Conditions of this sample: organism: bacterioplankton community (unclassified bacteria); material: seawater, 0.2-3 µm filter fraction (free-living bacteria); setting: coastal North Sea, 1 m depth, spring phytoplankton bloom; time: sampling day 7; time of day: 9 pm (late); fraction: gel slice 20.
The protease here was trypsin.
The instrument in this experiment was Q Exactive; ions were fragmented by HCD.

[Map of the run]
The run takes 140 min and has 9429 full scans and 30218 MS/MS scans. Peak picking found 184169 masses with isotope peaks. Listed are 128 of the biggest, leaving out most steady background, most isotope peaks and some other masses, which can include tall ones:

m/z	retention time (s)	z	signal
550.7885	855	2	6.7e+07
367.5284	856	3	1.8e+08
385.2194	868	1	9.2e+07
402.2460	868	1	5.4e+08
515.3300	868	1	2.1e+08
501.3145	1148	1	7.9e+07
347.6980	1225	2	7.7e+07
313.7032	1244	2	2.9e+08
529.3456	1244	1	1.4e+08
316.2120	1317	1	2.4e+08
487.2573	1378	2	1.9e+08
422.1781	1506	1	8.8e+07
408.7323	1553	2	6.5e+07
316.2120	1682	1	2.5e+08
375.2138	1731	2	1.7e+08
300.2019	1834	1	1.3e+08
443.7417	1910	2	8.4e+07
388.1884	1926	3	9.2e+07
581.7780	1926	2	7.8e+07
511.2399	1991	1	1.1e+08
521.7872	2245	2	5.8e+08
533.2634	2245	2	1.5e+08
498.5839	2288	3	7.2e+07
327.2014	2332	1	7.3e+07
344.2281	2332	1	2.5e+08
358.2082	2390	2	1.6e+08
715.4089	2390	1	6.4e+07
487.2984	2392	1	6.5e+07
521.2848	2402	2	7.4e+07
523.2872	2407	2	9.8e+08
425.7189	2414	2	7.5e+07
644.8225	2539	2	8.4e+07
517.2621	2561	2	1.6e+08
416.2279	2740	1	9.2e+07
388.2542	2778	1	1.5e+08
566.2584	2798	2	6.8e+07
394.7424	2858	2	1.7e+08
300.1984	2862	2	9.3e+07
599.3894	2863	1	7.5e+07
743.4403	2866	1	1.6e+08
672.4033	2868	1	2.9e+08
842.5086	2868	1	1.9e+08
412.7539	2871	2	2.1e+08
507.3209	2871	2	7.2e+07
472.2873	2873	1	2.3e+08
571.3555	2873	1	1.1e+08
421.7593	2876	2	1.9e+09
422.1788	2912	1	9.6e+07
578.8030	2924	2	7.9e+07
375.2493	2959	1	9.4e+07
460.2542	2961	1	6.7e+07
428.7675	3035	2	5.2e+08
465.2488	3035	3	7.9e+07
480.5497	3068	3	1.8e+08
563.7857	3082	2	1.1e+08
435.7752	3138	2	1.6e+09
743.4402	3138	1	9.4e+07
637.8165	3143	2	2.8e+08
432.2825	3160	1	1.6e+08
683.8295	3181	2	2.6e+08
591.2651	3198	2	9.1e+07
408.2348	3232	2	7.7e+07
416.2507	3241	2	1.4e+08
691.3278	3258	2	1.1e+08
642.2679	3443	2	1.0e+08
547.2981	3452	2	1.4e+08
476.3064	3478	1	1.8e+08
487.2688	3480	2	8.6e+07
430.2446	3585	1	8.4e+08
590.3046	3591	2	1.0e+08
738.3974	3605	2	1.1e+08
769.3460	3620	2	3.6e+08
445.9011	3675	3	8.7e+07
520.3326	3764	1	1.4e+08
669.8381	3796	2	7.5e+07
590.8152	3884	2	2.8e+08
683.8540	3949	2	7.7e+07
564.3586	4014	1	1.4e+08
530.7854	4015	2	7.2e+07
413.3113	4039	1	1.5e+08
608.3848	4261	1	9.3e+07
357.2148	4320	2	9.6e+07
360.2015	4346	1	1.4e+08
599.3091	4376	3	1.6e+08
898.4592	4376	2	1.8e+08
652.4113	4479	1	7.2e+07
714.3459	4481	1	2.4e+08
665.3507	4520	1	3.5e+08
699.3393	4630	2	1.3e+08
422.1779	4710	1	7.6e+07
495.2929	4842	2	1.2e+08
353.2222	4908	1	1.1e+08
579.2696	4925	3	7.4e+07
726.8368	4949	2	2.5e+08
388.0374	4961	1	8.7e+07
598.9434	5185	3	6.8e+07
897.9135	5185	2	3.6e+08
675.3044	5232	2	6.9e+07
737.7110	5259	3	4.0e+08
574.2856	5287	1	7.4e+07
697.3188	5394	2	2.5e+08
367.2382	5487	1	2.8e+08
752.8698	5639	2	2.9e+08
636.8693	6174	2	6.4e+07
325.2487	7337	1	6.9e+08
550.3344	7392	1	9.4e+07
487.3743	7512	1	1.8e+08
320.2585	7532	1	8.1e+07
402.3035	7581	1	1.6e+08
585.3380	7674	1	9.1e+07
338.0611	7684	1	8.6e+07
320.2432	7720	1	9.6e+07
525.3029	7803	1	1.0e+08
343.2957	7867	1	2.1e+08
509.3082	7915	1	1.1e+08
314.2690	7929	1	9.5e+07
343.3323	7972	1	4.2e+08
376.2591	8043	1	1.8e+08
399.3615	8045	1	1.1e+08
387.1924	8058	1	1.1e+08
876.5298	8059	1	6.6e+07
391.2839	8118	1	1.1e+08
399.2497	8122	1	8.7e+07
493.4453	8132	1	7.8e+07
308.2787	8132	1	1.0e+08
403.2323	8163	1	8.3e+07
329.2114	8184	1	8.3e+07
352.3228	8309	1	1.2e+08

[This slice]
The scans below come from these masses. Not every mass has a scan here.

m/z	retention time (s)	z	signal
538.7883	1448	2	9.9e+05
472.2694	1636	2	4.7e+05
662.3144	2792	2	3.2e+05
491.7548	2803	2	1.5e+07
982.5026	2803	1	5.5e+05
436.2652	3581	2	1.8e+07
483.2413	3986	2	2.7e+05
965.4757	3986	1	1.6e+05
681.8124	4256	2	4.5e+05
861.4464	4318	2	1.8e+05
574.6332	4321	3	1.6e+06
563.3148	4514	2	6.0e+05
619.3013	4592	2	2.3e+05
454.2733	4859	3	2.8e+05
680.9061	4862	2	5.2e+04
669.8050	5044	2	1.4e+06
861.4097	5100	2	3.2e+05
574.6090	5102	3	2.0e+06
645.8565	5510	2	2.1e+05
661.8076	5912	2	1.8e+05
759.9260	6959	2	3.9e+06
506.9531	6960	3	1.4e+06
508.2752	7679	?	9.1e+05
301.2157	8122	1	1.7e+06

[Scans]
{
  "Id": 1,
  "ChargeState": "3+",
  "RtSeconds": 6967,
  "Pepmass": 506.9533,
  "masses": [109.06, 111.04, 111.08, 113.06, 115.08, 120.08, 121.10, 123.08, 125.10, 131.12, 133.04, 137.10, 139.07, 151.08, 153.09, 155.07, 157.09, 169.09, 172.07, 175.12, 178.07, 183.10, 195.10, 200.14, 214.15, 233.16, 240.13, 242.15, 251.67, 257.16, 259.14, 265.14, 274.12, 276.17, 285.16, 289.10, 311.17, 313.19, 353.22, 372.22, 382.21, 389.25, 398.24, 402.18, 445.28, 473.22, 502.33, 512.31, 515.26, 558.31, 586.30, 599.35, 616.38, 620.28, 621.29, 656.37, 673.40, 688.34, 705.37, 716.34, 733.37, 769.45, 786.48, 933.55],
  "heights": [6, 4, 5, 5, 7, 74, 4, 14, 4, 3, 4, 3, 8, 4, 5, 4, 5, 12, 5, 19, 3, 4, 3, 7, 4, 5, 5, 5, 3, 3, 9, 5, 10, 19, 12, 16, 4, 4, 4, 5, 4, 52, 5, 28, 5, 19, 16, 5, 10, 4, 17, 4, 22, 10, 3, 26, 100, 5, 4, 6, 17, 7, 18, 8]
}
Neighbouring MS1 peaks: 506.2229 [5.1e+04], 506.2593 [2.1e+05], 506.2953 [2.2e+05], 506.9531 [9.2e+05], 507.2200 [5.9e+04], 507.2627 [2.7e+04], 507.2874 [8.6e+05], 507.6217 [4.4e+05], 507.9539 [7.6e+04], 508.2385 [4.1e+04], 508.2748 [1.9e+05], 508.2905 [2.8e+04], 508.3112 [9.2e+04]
Interpreted peaks: {"175.12": "y1 +R", "276.17": "y2 +T", "616.38": "y5 +QIV", "673.40": "y6 +G", "786.48": "y7 +L", "933.55": "y8 +F", "274.12": "b2 +IC(cam)", "402.18": "b3 +Q", "515.26": "b4 +L", "586.30": "b5 +A", "733.37": "b6 +F", "259.14": "y2-NH3", "599.35": "y5-NH3", "656.37": "y6-NH3", "769.45": "y7-NH3", "716.34": "b6-NH3", "558.31": "a5", "705.37": "a6", "214.15": "internal QL-CO", "242.15": "internal QL", "289.10": "internal C(cam)Q", "313.19": "internal QLA", "398.24": "internal GQIV", "445.28": "internal LAFL", "473.22": "internal C(cam)QLA", "120.08": "Imm-F", "133.04": "Imm-C(cam)"}
Call: IC(cam)QLAFLGQIVTR
Confidence: fairly high
Next best: IC(cam)QLAFLGQVITR, very low
The peaks leave doubt about the order of one residue pair.

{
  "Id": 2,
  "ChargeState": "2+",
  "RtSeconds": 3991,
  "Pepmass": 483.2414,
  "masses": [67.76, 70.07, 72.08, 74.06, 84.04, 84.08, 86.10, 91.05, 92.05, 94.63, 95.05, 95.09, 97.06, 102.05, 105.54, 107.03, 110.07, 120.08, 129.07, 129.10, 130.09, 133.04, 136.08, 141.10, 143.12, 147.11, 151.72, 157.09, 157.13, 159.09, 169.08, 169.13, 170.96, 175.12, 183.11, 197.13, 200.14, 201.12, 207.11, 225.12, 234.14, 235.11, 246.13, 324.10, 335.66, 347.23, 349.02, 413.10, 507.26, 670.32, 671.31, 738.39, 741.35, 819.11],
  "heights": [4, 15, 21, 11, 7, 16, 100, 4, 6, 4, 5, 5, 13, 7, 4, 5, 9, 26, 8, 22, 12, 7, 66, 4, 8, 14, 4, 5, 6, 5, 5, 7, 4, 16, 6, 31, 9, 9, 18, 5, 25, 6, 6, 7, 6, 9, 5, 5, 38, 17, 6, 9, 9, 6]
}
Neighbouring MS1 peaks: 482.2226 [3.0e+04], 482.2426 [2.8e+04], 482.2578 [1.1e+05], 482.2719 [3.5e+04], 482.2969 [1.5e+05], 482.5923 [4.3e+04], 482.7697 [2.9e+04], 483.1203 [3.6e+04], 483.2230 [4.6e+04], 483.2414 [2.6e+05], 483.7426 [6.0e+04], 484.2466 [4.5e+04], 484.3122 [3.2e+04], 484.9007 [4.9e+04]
Interpreted peaks: {"147.11": "y1 +K", "234.14": "y2 +S", "347.23": "y3 +I", "507.26": "y4 +C(cam)", "670.32": "y5 +Y", "335.66": "y5²⁺", "741.35": "y6 +A", "225.12": "b2 +(pyro)-QI", "129.10": "y1-H2O", "130.09": "y1-NH3", "207.11": "b2-H2O", "84.04": "a1", "197.13": "a2", "183.11": "internal IS-H2O", "201.12": "internal IS", "235.11": "internal AY", "324.10": "internal YC(cam)", "84.08": "Imm-K-NH3", "86.10": "Imm-L/I", "133.04": "Imm-C(cam)", "136.08": "Imm-Y"}
Call: (pyro)-QIAYC(cam)ISK
Confidence: high

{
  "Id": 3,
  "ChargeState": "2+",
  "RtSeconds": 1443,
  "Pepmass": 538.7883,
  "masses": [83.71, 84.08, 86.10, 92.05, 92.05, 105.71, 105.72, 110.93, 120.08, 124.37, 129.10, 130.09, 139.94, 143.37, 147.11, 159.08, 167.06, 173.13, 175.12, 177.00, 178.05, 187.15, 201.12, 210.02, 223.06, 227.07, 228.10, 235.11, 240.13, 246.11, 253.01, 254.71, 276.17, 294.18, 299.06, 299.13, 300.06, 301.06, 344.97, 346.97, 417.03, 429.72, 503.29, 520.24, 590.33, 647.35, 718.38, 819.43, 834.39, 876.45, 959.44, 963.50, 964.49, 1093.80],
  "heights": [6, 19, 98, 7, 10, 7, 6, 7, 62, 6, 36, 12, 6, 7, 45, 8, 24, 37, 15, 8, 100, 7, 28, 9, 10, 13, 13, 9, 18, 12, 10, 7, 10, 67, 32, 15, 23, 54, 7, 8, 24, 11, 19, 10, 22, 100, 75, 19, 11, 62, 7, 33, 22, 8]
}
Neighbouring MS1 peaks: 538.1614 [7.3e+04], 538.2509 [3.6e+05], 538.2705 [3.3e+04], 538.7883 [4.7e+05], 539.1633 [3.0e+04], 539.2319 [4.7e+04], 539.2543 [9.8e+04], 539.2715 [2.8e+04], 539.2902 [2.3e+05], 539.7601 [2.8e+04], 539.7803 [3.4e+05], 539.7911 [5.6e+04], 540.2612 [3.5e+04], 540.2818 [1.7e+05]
Interpreted peaks: {"175.12": "y1 +R", "503.29": "y5", "590.33": "y6 +S", "647.35": "y7 +G", "718.38": "y8 +A", "819.43": "y9 +T", "876.45": "y10 +G", "201.12": "b2 +LS", "429.72": "y10-H2O²⁺", "240.13": "b3-H2O", "173.13": "a2", "159.08": "internal GT", "228.10": "internal SGT-H2O", "246.11": "internal SGT", "86.10": "Imm-L/I"}
Call: LSGTAGSGATVR
Confidence: high

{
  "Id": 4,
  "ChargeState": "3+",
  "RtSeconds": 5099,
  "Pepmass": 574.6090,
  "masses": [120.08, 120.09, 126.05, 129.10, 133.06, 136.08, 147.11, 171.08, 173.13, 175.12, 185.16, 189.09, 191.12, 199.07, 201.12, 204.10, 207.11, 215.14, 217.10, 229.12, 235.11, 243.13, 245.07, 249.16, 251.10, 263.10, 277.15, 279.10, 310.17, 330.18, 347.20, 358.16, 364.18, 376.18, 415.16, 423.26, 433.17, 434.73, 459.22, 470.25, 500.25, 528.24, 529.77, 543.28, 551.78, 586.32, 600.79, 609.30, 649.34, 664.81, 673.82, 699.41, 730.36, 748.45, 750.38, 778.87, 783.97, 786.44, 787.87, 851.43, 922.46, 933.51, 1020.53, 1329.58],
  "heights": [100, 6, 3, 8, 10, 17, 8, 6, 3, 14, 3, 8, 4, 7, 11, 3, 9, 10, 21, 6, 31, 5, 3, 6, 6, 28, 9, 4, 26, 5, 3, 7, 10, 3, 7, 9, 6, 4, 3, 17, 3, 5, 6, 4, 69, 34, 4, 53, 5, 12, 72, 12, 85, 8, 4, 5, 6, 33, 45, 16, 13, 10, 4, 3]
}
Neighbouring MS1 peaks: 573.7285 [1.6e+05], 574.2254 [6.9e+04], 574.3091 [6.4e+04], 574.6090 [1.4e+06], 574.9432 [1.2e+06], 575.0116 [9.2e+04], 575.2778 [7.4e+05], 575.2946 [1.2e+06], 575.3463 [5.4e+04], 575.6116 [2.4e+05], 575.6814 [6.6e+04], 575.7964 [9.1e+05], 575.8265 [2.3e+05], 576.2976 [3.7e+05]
Interpreted peaks: {"175.12": "y1 +R", "347.20": "y3 +AT", "434.73": "y7²⁺", "470.25": "y8²⁺ +A", "551.78": "y9²⁺ +Y", "609.30": "y10²⁺ +D", "673.82": "y11²⁺ +E", "730.36": "y12²⁺ +L", "787.87": "y13²⁺ +D", "263.10": "b2 +FD", "376.18": "b3 +L", "649.34": "y5-NH3", "750.38": "y6-NH3", "851.43": "y7-NH3", "922.46": "y8-NH3", "600.79": "y10-NH3²⁺", "664.81": "y11-H2O²⁺", "778.87": "y13-H2O²⁺", "235.11": "a2", "201.12": "internal DL-CO", "215.14": "internal LE-CO", "229.12": "internal DL", "243.13": "internal LE", "245.07": "internal ED", "251.10": "internal DY-CO", "279.10": "internal DY", "358.16": "internal DLE", "120.08": "Imm-F", "136.08": "Imm-Y"}
Call: FDLEDYATTYRATR
Confidence: high

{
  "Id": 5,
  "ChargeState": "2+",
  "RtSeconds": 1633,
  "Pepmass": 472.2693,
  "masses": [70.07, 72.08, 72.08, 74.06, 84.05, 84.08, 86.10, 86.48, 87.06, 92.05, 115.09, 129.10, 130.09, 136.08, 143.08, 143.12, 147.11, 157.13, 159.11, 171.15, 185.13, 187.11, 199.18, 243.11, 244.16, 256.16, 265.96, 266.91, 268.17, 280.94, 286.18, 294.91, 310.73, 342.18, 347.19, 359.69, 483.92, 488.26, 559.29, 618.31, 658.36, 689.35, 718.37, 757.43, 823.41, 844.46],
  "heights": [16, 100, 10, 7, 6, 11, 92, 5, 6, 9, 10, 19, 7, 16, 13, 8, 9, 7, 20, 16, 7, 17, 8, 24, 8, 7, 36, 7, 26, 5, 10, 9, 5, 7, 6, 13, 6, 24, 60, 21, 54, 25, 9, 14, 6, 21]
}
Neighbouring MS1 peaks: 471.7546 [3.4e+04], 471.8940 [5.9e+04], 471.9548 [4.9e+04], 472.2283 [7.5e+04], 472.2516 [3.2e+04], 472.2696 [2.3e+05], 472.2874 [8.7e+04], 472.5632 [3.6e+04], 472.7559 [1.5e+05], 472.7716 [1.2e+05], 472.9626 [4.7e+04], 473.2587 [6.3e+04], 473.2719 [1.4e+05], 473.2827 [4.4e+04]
Interpreted peaks: {"488.26": "y4", "559.29": "y5 +A", "658.36": "y6 +V", "757.43": "y7 +V", "844.46": "y8 +S", "187.11": "b2 +VS", "286.18": "b3 +V", "268.17": "b3-H2O", "159.11": "a2", "115.09": "internal AA-CO", "143.08": "internal AA", "243.11": "internal QN", "72.08": "Imm-V", "84.05": "Imm-Q-NH3", "87.06": "Imm-N"}
Call: VSVVAAQNR
Confidence: high

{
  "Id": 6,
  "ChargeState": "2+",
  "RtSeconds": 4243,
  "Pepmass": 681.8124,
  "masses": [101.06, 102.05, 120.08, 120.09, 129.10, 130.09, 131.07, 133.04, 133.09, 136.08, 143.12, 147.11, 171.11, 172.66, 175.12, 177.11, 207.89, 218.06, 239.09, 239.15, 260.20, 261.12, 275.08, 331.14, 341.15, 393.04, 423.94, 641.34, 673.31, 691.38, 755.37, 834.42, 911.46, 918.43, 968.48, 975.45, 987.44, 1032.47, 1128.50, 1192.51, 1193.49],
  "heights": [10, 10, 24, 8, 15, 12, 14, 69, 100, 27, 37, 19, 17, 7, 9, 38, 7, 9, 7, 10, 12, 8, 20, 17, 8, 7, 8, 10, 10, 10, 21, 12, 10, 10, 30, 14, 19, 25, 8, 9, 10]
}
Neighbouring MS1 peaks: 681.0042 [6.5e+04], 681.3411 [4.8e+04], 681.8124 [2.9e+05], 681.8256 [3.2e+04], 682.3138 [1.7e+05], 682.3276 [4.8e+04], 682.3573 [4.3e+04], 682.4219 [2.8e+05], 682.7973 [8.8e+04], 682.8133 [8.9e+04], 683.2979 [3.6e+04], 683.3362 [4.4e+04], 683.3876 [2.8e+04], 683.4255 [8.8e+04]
Interpreted peaks: {"147.11": "y1 +K", "260.20": "y2 +I", "641.34": "y5 +SFM(ox)", "755.37": "y6 +N", "918.43": "y7 +Y", "975.45": "y8 +G", "1032.47": "y9 +G", "1192.51": "y10 +C(cam)", "171.11": "b2 +GL", "331.14": "b3 +C(cam)", "129.10": "y1-H2O", "130.09": "y1-NH3", "691.38": "y6-CH4SO", "911.46": "y8-CH4SO", "968.48": "y9-CH4SO", "1128.50": "y10-CH4SO", "143.12": "a2", "275.08": "internal C(cam)GG", "120.08": "Imm-F", "133.04": "Imm-C(cam)", "136.08": "Imm-Y"}
Call: GLC(cam)GGYNSFM(ox)IK
Confidence: high

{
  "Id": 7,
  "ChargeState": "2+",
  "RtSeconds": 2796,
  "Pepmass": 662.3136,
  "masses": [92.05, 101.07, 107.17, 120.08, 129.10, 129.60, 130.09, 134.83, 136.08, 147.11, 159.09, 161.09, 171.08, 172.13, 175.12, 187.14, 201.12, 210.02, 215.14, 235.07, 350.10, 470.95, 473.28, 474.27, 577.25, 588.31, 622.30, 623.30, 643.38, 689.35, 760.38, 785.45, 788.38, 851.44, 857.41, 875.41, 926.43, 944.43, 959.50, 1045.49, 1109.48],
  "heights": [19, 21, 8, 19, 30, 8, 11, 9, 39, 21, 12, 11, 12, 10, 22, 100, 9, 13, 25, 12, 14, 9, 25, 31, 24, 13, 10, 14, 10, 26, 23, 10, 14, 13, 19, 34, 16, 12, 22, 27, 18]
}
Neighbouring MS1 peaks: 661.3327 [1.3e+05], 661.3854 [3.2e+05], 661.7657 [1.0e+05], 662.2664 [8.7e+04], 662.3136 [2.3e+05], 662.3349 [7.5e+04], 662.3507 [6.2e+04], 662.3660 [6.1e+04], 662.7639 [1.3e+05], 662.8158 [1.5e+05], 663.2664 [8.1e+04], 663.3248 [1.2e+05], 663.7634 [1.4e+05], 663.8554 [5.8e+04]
Interpreted peaks: {"175.12": "y1 +R", "473.28": "y4 +GLQ", "588.31": "y5 +D", "689.35": "y6 +T", "760.38": "y7 +A", "875.41": "y8 +D", "1109.48": "y10 +SM(ox)", "215.14": "b2 +TI", "857.41": "y8-H2O", "1045.49": "y10-CH4SO", "187.14": "a2", "350.10": "internal SM(ox)D", "101.07": "Imm-Q"}
Call: TISM(ox)DATDGLQR
Confidence: high

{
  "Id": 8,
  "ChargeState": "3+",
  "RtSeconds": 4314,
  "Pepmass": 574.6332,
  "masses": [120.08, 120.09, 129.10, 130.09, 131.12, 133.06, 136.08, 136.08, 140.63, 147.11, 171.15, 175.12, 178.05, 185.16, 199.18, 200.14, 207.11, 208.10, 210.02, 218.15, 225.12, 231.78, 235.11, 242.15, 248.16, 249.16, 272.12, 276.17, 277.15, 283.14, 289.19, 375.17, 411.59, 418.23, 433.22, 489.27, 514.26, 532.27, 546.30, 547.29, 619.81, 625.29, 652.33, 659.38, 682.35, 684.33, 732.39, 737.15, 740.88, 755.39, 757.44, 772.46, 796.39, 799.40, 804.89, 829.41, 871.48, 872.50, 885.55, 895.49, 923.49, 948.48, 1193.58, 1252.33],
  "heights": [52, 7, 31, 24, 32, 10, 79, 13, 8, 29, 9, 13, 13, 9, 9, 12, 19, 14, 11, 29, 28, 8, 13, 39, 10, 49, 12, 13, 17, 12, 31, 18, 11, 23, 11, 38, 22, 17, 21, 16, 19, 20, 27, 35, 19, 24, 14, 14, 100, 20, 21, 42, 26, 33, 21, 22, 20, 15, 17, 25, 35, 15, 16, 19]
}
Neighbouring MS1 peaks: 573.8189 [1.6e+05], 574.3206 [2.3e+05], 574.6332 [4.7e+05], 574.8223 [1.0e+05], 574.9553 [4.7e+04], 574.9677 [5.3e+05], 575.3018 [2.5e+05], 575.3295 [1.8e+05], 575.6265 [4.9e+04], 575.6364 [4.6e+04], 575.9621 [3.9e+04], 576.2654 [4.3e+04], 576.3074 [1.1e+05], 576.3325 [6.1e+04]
Interpreted peaks: {"147.11": "y1 +K", "218.15": "y2 +A", "289.19": "y3 +A", "418.23": "y4 +E", "489.27": "y5 +A", "652.33": "y6 +Y", "799.40": "y7 +F", "619.81": "y11²⁺", "684.33": "y12²⁺ +E", "740.88": "y13²⁺ +I", "804.89": "y14²⁺ +Q", "242.15": "b2 +LQ", "755.39": "b6", "923.49": "b8 +PA", "129.10": "y1-H2O", "130.09": "y1-NH3", "200.14": "y2-H2O", "796.39": "y14-NH3²⁺", "225.12": "b2-NH3", "895.49": "a8", "207.11": "internal YA-CO", "235.11": "internal YA", "272.12": "internal AEA", "514.26": "internal IERD", "120.08": "Imm-F", "136.08": "Imm-Y"}
Call: LQIERDPAFYAEAAK
Confidence: high

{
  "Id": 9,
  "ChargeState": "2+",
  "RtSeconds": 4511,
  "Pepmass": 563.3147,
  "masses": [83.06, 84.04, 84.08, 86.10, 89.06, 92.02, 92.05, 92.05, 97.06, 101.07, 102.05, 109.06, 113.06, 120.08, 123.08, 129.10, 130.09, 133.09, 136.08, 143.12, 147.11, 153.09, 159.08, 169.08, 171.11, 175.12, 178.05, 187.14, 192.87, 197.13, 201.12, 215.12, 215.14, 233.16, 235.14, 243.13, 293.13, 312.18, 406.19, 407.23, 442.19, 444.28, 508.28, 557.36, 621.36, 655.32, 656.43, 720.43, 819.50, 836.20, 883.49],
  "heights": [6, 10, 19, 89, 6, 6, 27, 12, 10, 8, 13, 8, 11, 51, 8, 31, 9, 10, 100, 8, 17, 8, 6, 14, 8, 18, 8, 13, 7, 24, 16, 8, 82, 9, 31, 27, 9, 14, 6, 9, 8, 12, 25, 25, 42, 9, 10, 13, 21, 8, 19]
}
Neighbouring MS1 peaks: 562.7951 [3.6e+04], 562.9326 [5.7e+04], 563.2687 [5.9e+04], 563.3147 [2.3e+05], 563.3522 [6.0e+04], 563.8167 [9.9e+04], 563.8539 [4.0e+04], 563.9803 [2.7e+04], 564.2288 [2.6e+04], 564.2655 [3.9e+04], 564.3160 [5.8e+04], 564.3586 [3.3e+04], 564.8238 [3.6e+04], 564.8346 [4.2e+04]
Interpreted peaks: {"147.11": "y1 +K", "407.23": "y3 +M(ox)I", "508.28": "y4 +T", "621.36": "y5 +I", "720.43": "y6 +V", "883.49": "y7 +Y", "243.13": "b2 +EI", "406.19": "b3 +Y", "129.10": "y1-H2O", "130.09": "y1-NH3", "444.28": "y4-CH4SO", "557.36": "y5-CH4SO", "656.43": "y6-CH4SO", "819.50": "y7-CH4SO", "102.05": "a1", "215.14": "a2", "84.04": "Imm-E-H2O", "84.08": "Imm-K-NH3", "86.10": "Imm-L/I", "136.08": "Imm-Y"}
Call: EIYVITM(ox)IK
Confidence: high

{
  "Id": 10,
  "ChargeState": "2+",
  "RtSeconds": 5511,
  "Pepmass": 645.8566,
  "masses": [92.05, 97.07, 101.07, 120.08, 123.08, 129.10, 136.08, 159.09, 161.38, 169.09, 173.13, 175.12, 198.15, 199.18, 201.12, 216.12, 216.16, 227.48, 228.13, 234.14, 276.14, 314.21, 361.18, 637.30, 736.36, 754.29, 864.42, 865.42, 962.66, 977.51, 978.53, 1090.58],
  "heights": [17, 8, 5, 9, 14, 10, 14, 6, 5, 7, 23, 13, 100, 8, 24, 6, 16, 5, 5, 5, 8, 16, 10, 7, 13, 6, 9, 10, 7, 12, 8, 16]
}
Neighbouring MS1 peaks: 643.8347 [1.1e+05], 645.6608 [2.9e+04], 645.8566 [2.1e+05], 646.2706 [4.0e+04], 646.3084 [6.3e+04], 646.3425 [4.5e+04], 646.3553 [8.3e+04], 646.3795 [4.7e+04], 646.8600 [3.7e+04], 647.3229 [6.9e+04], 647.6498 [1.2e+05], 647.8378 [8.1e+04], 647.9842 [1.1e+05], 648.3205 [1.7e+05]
Interpreted peaks: {"175.12": "y1 +R", "361.18": "y3 +GE", "637.30": "y5 +FE", "736.36": "y6 +V", "864.42": "y7 +Q", "977.51": "y8 +I", "1090.58": "y9 +L", "201.12": "b2 +TV", "314.21": "b3 +L", "173.13": "a2", "101.07": "Imm-Q", "120.08": "Imm-F"}
Call: TVLIQVFEGER
Confidence: high

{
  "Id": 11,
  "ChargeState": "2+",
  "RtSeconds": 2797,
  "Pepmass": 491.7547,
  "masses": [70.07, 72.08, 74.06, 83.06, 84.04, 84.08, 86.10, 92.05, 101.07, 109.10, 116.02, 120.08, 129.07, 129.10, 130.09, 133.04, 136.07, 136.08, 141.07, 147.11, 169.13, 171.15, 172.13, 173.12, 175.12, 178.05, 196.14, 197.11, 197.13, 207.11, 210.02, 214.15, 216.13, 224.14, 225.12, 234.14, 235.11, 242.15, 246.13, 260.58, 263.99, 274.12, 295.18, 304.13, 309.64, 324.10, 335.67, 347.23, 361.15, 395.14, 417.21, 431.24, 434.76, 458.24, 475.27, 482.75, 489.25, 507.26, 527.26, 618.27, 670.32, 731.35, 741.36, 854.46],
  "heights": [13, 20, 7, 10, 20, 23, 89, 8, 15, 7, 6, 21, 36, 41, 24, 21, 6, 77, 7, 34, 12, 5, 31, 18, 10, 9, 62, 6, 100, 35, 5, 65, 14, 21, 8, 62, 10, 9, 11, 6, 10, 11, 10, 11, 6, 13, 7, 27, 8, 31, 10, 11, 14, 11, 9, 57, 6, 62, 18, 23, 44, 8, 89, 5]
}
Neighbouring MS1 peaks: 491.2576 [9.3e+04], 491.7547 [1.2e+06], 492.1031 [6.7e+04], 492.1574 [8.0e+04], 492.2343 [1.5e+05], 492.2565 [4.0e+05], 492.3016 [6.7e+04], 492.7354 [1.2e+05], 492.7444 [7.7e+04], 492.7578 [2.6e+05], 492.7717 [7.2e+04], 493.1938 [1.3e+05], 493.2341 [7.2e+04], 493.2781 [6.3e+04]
Relative to scan 2, the neutral mass is about 17.03 Da heavier. The peaks in common include scan 2's y1, y2, y3, y4, y5, y5²⁺ and y6. Moved by the same mass: that scan's b2 to 242.15.
Interpreted peaks: {"147.11": "y1 +K", "234.14": "y2 +S", "347.23": "y3 +I", "507.26": "y4 +C(cam)", "670.32": "y5 +Y", "335.67": "y5²⁺", "741.36": "y6 +A", "242.15": "b2 +QI", "129.10": "y1-H2O", "130.09": "y1-NH3", "216.13": "y2-H2O", "489.25": "y4-H2O", "224.14": "b2-H2O", "225.12": "b2-NH3", "295.18": "b3-H2O", "458.24": "b4-H2O", "618.27": "b5-H2O", "731.35": "b6-H2O", "101.07": "a1", "214.15": "a2", "482.75": "parent-H2O²⁺", "207.11": "internal AY-CO", "235.11": "internal AY", "246.13": "internal C(cam)I-CO", "274.12": "internal C(cam)I", "324.10": "internal YC(cam)", "361.15": "internal C(cam)IS", "395.14": "internal AYC(cam)", "84.04": "Imm-Q-NH3", "84.08": "Imm-K-NH3", "86.10": "Imm-L/I", "133.04": "Imm-C(cam)", "136.08": "Imm-Y"}
Call: QIAYC(cam)ISK
Confidence: high

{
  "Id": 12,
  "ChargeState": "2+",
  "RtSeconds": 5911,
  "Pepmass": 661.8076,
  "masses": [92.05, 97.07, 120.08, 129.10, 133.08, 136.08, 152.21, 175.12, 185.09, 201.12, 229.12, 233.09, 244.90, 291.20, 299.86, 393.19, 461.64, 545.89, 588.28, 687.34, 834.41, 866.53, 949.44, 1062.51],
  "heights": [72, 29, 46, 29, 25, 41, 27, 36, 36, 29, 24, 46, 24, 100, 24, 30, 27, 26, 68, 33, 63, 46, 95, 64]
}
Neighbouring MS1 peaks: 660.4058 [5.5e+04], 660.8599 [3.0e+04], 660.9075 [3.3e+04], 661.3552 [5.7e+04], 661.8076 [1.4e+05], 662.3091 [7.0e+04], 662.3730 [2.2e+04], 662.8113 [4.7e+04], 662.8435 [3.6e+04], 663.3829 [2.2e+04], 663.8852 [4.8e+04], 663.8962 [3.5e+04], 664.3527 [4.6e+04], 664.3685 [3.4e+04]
Interpreted peaks: {"175.12": "y1 +R", "588.28": "y4 +SYY", "687.34": "y5 +V", "834.41": "y6 +F", "949.44": "y7 +D", "1062.51": "y8 +I", "233.09": "a2", "201.12": "internal ID-CO", "229.12": "internal ID", "120.08": "Imm-F", "136.08": "Imm-Y"}
Call: EMIDFVSYYR
Confidence: high

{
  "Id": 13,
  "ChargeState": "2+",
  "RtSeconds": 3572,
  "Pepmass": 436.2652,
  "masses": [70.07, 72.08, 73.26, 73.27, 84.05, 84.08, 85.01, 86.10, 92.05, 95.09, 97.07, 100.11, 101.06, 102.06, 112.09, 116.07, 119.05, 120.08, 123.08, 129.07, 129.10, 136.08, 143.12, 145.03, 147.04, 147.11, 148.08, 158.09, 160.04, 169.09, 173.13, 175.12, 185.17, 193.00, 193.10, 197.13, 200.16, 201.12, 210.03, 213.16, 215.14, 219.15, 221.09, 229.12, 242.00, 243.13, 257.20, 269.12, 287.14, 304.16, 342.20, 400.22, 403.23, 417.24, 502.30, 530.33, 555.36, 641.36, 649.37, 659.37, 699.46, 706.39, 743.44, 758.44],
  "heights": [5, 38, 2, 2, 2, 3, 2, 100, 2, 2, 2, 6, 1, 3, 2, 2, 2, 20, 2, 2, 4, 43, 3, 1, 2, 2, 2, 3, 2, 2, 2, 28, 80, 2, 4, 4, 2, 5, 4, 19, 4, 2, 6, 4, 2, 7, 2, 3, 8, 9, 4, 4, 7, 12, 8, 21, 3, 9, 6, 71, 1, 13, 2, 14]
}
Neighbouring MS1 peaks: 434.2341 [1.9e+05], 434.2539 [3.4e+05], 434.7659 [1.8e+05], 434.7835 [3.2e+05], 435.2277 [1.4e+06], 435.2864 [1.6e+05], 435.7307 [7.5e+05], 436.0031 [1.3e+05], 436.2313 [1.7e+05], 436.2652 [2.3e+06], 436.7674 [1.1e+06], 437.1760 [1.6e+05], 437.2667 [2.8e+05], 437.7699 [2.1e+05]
Interpreted peaks: nothing assigned
Call: unidentified

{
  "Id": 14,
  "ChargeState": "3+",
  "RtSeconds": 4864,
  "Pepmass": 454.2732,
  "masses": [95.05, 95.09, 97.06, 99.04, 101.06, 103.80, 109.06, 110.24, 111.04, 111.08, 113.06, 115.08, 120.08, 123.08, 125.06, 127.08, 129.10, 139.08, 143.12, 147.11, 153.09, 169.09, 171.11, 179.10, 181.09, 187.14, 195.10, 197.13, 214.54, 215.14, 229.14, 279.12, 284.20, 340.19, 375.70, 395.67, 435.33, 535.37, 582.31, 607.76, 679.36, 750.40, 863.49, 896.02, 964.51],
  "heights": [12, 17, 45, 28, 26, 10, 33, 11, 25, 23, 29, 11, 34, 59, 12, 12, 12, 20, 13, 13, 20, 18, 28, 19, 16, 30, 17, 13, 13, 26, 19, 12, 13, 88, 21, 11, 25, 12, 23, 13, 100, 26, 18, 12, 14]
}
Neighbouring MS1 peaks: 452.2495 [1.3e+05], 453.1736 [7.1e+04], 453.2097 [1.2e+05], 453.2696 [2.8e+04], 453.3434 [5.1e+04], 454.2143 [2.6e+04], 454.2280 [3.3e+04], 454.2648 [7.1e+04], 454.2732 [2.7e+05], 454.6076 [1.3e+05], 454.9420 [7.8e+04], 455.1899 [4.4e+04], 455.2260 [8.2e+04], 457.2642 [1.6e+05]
Interpreted peaks: {"582.31": "y6", "679.36": "y7 +P", "340.19": "y7²⁺", "750.40": "y8 +A", "375.70": "y8²⁺", "863.49": "y9 +L", "171.11": "b2 +LG", "284.20": "b3 +L", "143.12": "a2"}
Call: LGLLTLAPGGHVGR
Confidence: high

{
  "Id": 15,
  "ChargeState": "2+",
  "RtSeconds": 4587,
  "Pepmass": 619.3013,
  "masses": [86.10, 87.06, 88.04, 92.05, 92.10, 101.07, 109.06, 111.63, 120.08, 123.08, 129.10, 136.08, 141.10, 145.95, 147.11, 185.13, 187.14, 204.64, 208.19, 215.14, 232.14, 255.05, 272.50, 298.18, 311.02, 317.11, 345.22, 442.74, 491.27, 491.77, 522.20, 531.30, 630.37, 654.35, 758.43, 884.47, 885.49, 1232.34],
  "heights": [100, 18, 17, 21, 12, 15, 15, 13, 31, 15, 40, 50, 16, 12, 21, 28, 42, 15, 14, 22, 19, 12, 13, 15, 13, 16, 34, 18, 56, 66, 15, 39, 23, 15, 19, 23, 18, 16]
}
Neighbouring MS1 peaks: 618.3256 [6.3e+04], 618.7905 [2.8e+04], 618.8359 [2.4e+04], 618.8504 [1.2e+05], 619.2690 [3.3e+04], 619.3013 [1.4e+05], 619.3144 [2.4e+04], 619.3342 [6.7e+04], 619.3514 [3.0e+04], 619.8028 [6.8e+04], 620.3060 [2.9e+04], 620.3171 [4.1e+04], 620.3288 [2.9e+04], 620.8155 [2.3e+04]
Interpreted peaks: {"232.14": "y2 +GR", "345.22": "y3 +L", "531.30": "y4 +W", "630.37": "y5 +V", "758.43": "y6 +Q", "317.11": "b3 +SDN", "86.10": "Imm-L/I", "87.06": "Imm-N", "88.04": "Imm-D", "101.07": "Imm-Q", "136.08": "Imm-Y"}
Call: SDNYQVWLGR
Confidence: high

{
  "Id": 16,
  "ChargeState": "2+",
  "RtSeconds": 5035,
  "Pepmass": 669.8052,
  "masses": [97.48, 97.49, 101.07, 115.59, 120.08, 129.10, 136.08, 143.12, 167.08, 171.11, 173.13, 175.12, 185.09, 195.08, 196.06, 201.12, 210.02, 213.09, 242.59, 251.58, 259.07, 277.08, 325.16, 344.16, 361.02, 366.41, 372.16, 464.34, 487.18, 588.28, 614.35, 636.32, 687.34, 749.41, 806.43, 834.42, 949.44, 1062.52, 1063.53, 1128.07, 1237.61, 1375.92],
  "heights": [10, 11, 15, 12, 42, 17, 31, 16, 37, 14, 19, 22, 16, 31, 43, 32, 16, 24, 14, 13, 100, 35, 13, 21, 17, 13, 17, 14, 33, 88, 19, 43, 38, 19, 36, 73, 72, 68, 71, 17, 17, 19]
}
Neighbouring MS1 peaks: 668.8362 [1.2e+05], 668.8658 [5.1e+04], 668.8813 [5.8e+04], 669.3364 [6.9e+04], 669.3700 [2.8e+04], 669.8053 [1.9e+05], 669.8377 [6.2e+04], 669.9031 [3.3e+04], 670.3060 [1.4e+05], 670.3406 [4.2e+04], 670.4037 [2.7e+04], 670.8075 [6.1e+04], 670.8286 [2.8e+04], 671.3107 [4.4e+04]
Compared with scan 12, this peptide measures about 16.00 Da heavier. Shared peaks include scan 12's y1, y4, y5, y7 and y8.
Interpreted peaks: {"175.12": "y1 +R", "588.28": "y4 +SYY", "687.34": "y5 +V", "949.44": "y7 +DF", "1062.52": "y8 +I", "277.08": "b2 +EM(ox)", "213.09": "b2-CH4SO", "259.07": "b2-H2O", "372.16": "b3-H2O", "487.18": "b4-H2O", "120.08": "Imm-F", "136.08": "Imm-Y"}
Call: EM(ox)IDFVSYYR
Confidence: high

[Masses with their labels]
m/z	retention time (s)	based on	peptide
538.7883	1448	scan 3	LSGTAGSGATVR
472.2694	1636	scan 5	VSVVAAQNR
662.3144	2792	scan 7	TISM(ox)DATDGLQR
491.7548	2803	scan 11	QIAYC(cam)ISK
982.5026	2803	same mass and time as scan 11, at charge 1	QIAYC(cam)ISK
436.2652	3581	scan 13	no label
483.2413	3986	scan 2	(pyro)-QIAYC(cam)ISK
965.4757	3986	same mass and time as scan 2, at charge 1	(pyro)-QIAYC(cam)ISK
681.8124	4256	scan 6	GLC(cam)GGYNSFM(ox)IK
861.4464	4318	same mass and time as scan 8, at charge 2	LQIERDPAFYAEAAK
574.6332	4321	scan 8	LQIERDPAFYAEAAK
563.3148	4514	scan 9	EIYVITM(ox)IK
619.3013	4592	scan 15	SDNYQVWLGR
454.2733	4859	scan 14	LGLLTLAPGGHVGR
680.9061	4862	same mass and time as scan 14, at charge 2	LGLLTLAPGGHVGR
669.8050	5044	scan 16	EM(ox)IDFVSYYR
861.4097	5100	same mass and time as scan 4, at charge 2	FDLEDYATTYRATR
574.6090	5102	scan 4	FDLEDYATTYRATR
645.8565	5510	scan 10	TVLIQVFEGER
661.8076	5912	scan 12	EMIDFVSYYR
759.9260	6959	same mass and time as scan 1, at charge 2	IC(cam)QLAFLGQIVTR
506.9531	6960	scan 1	IC(cam)QLAFLGQIVTR
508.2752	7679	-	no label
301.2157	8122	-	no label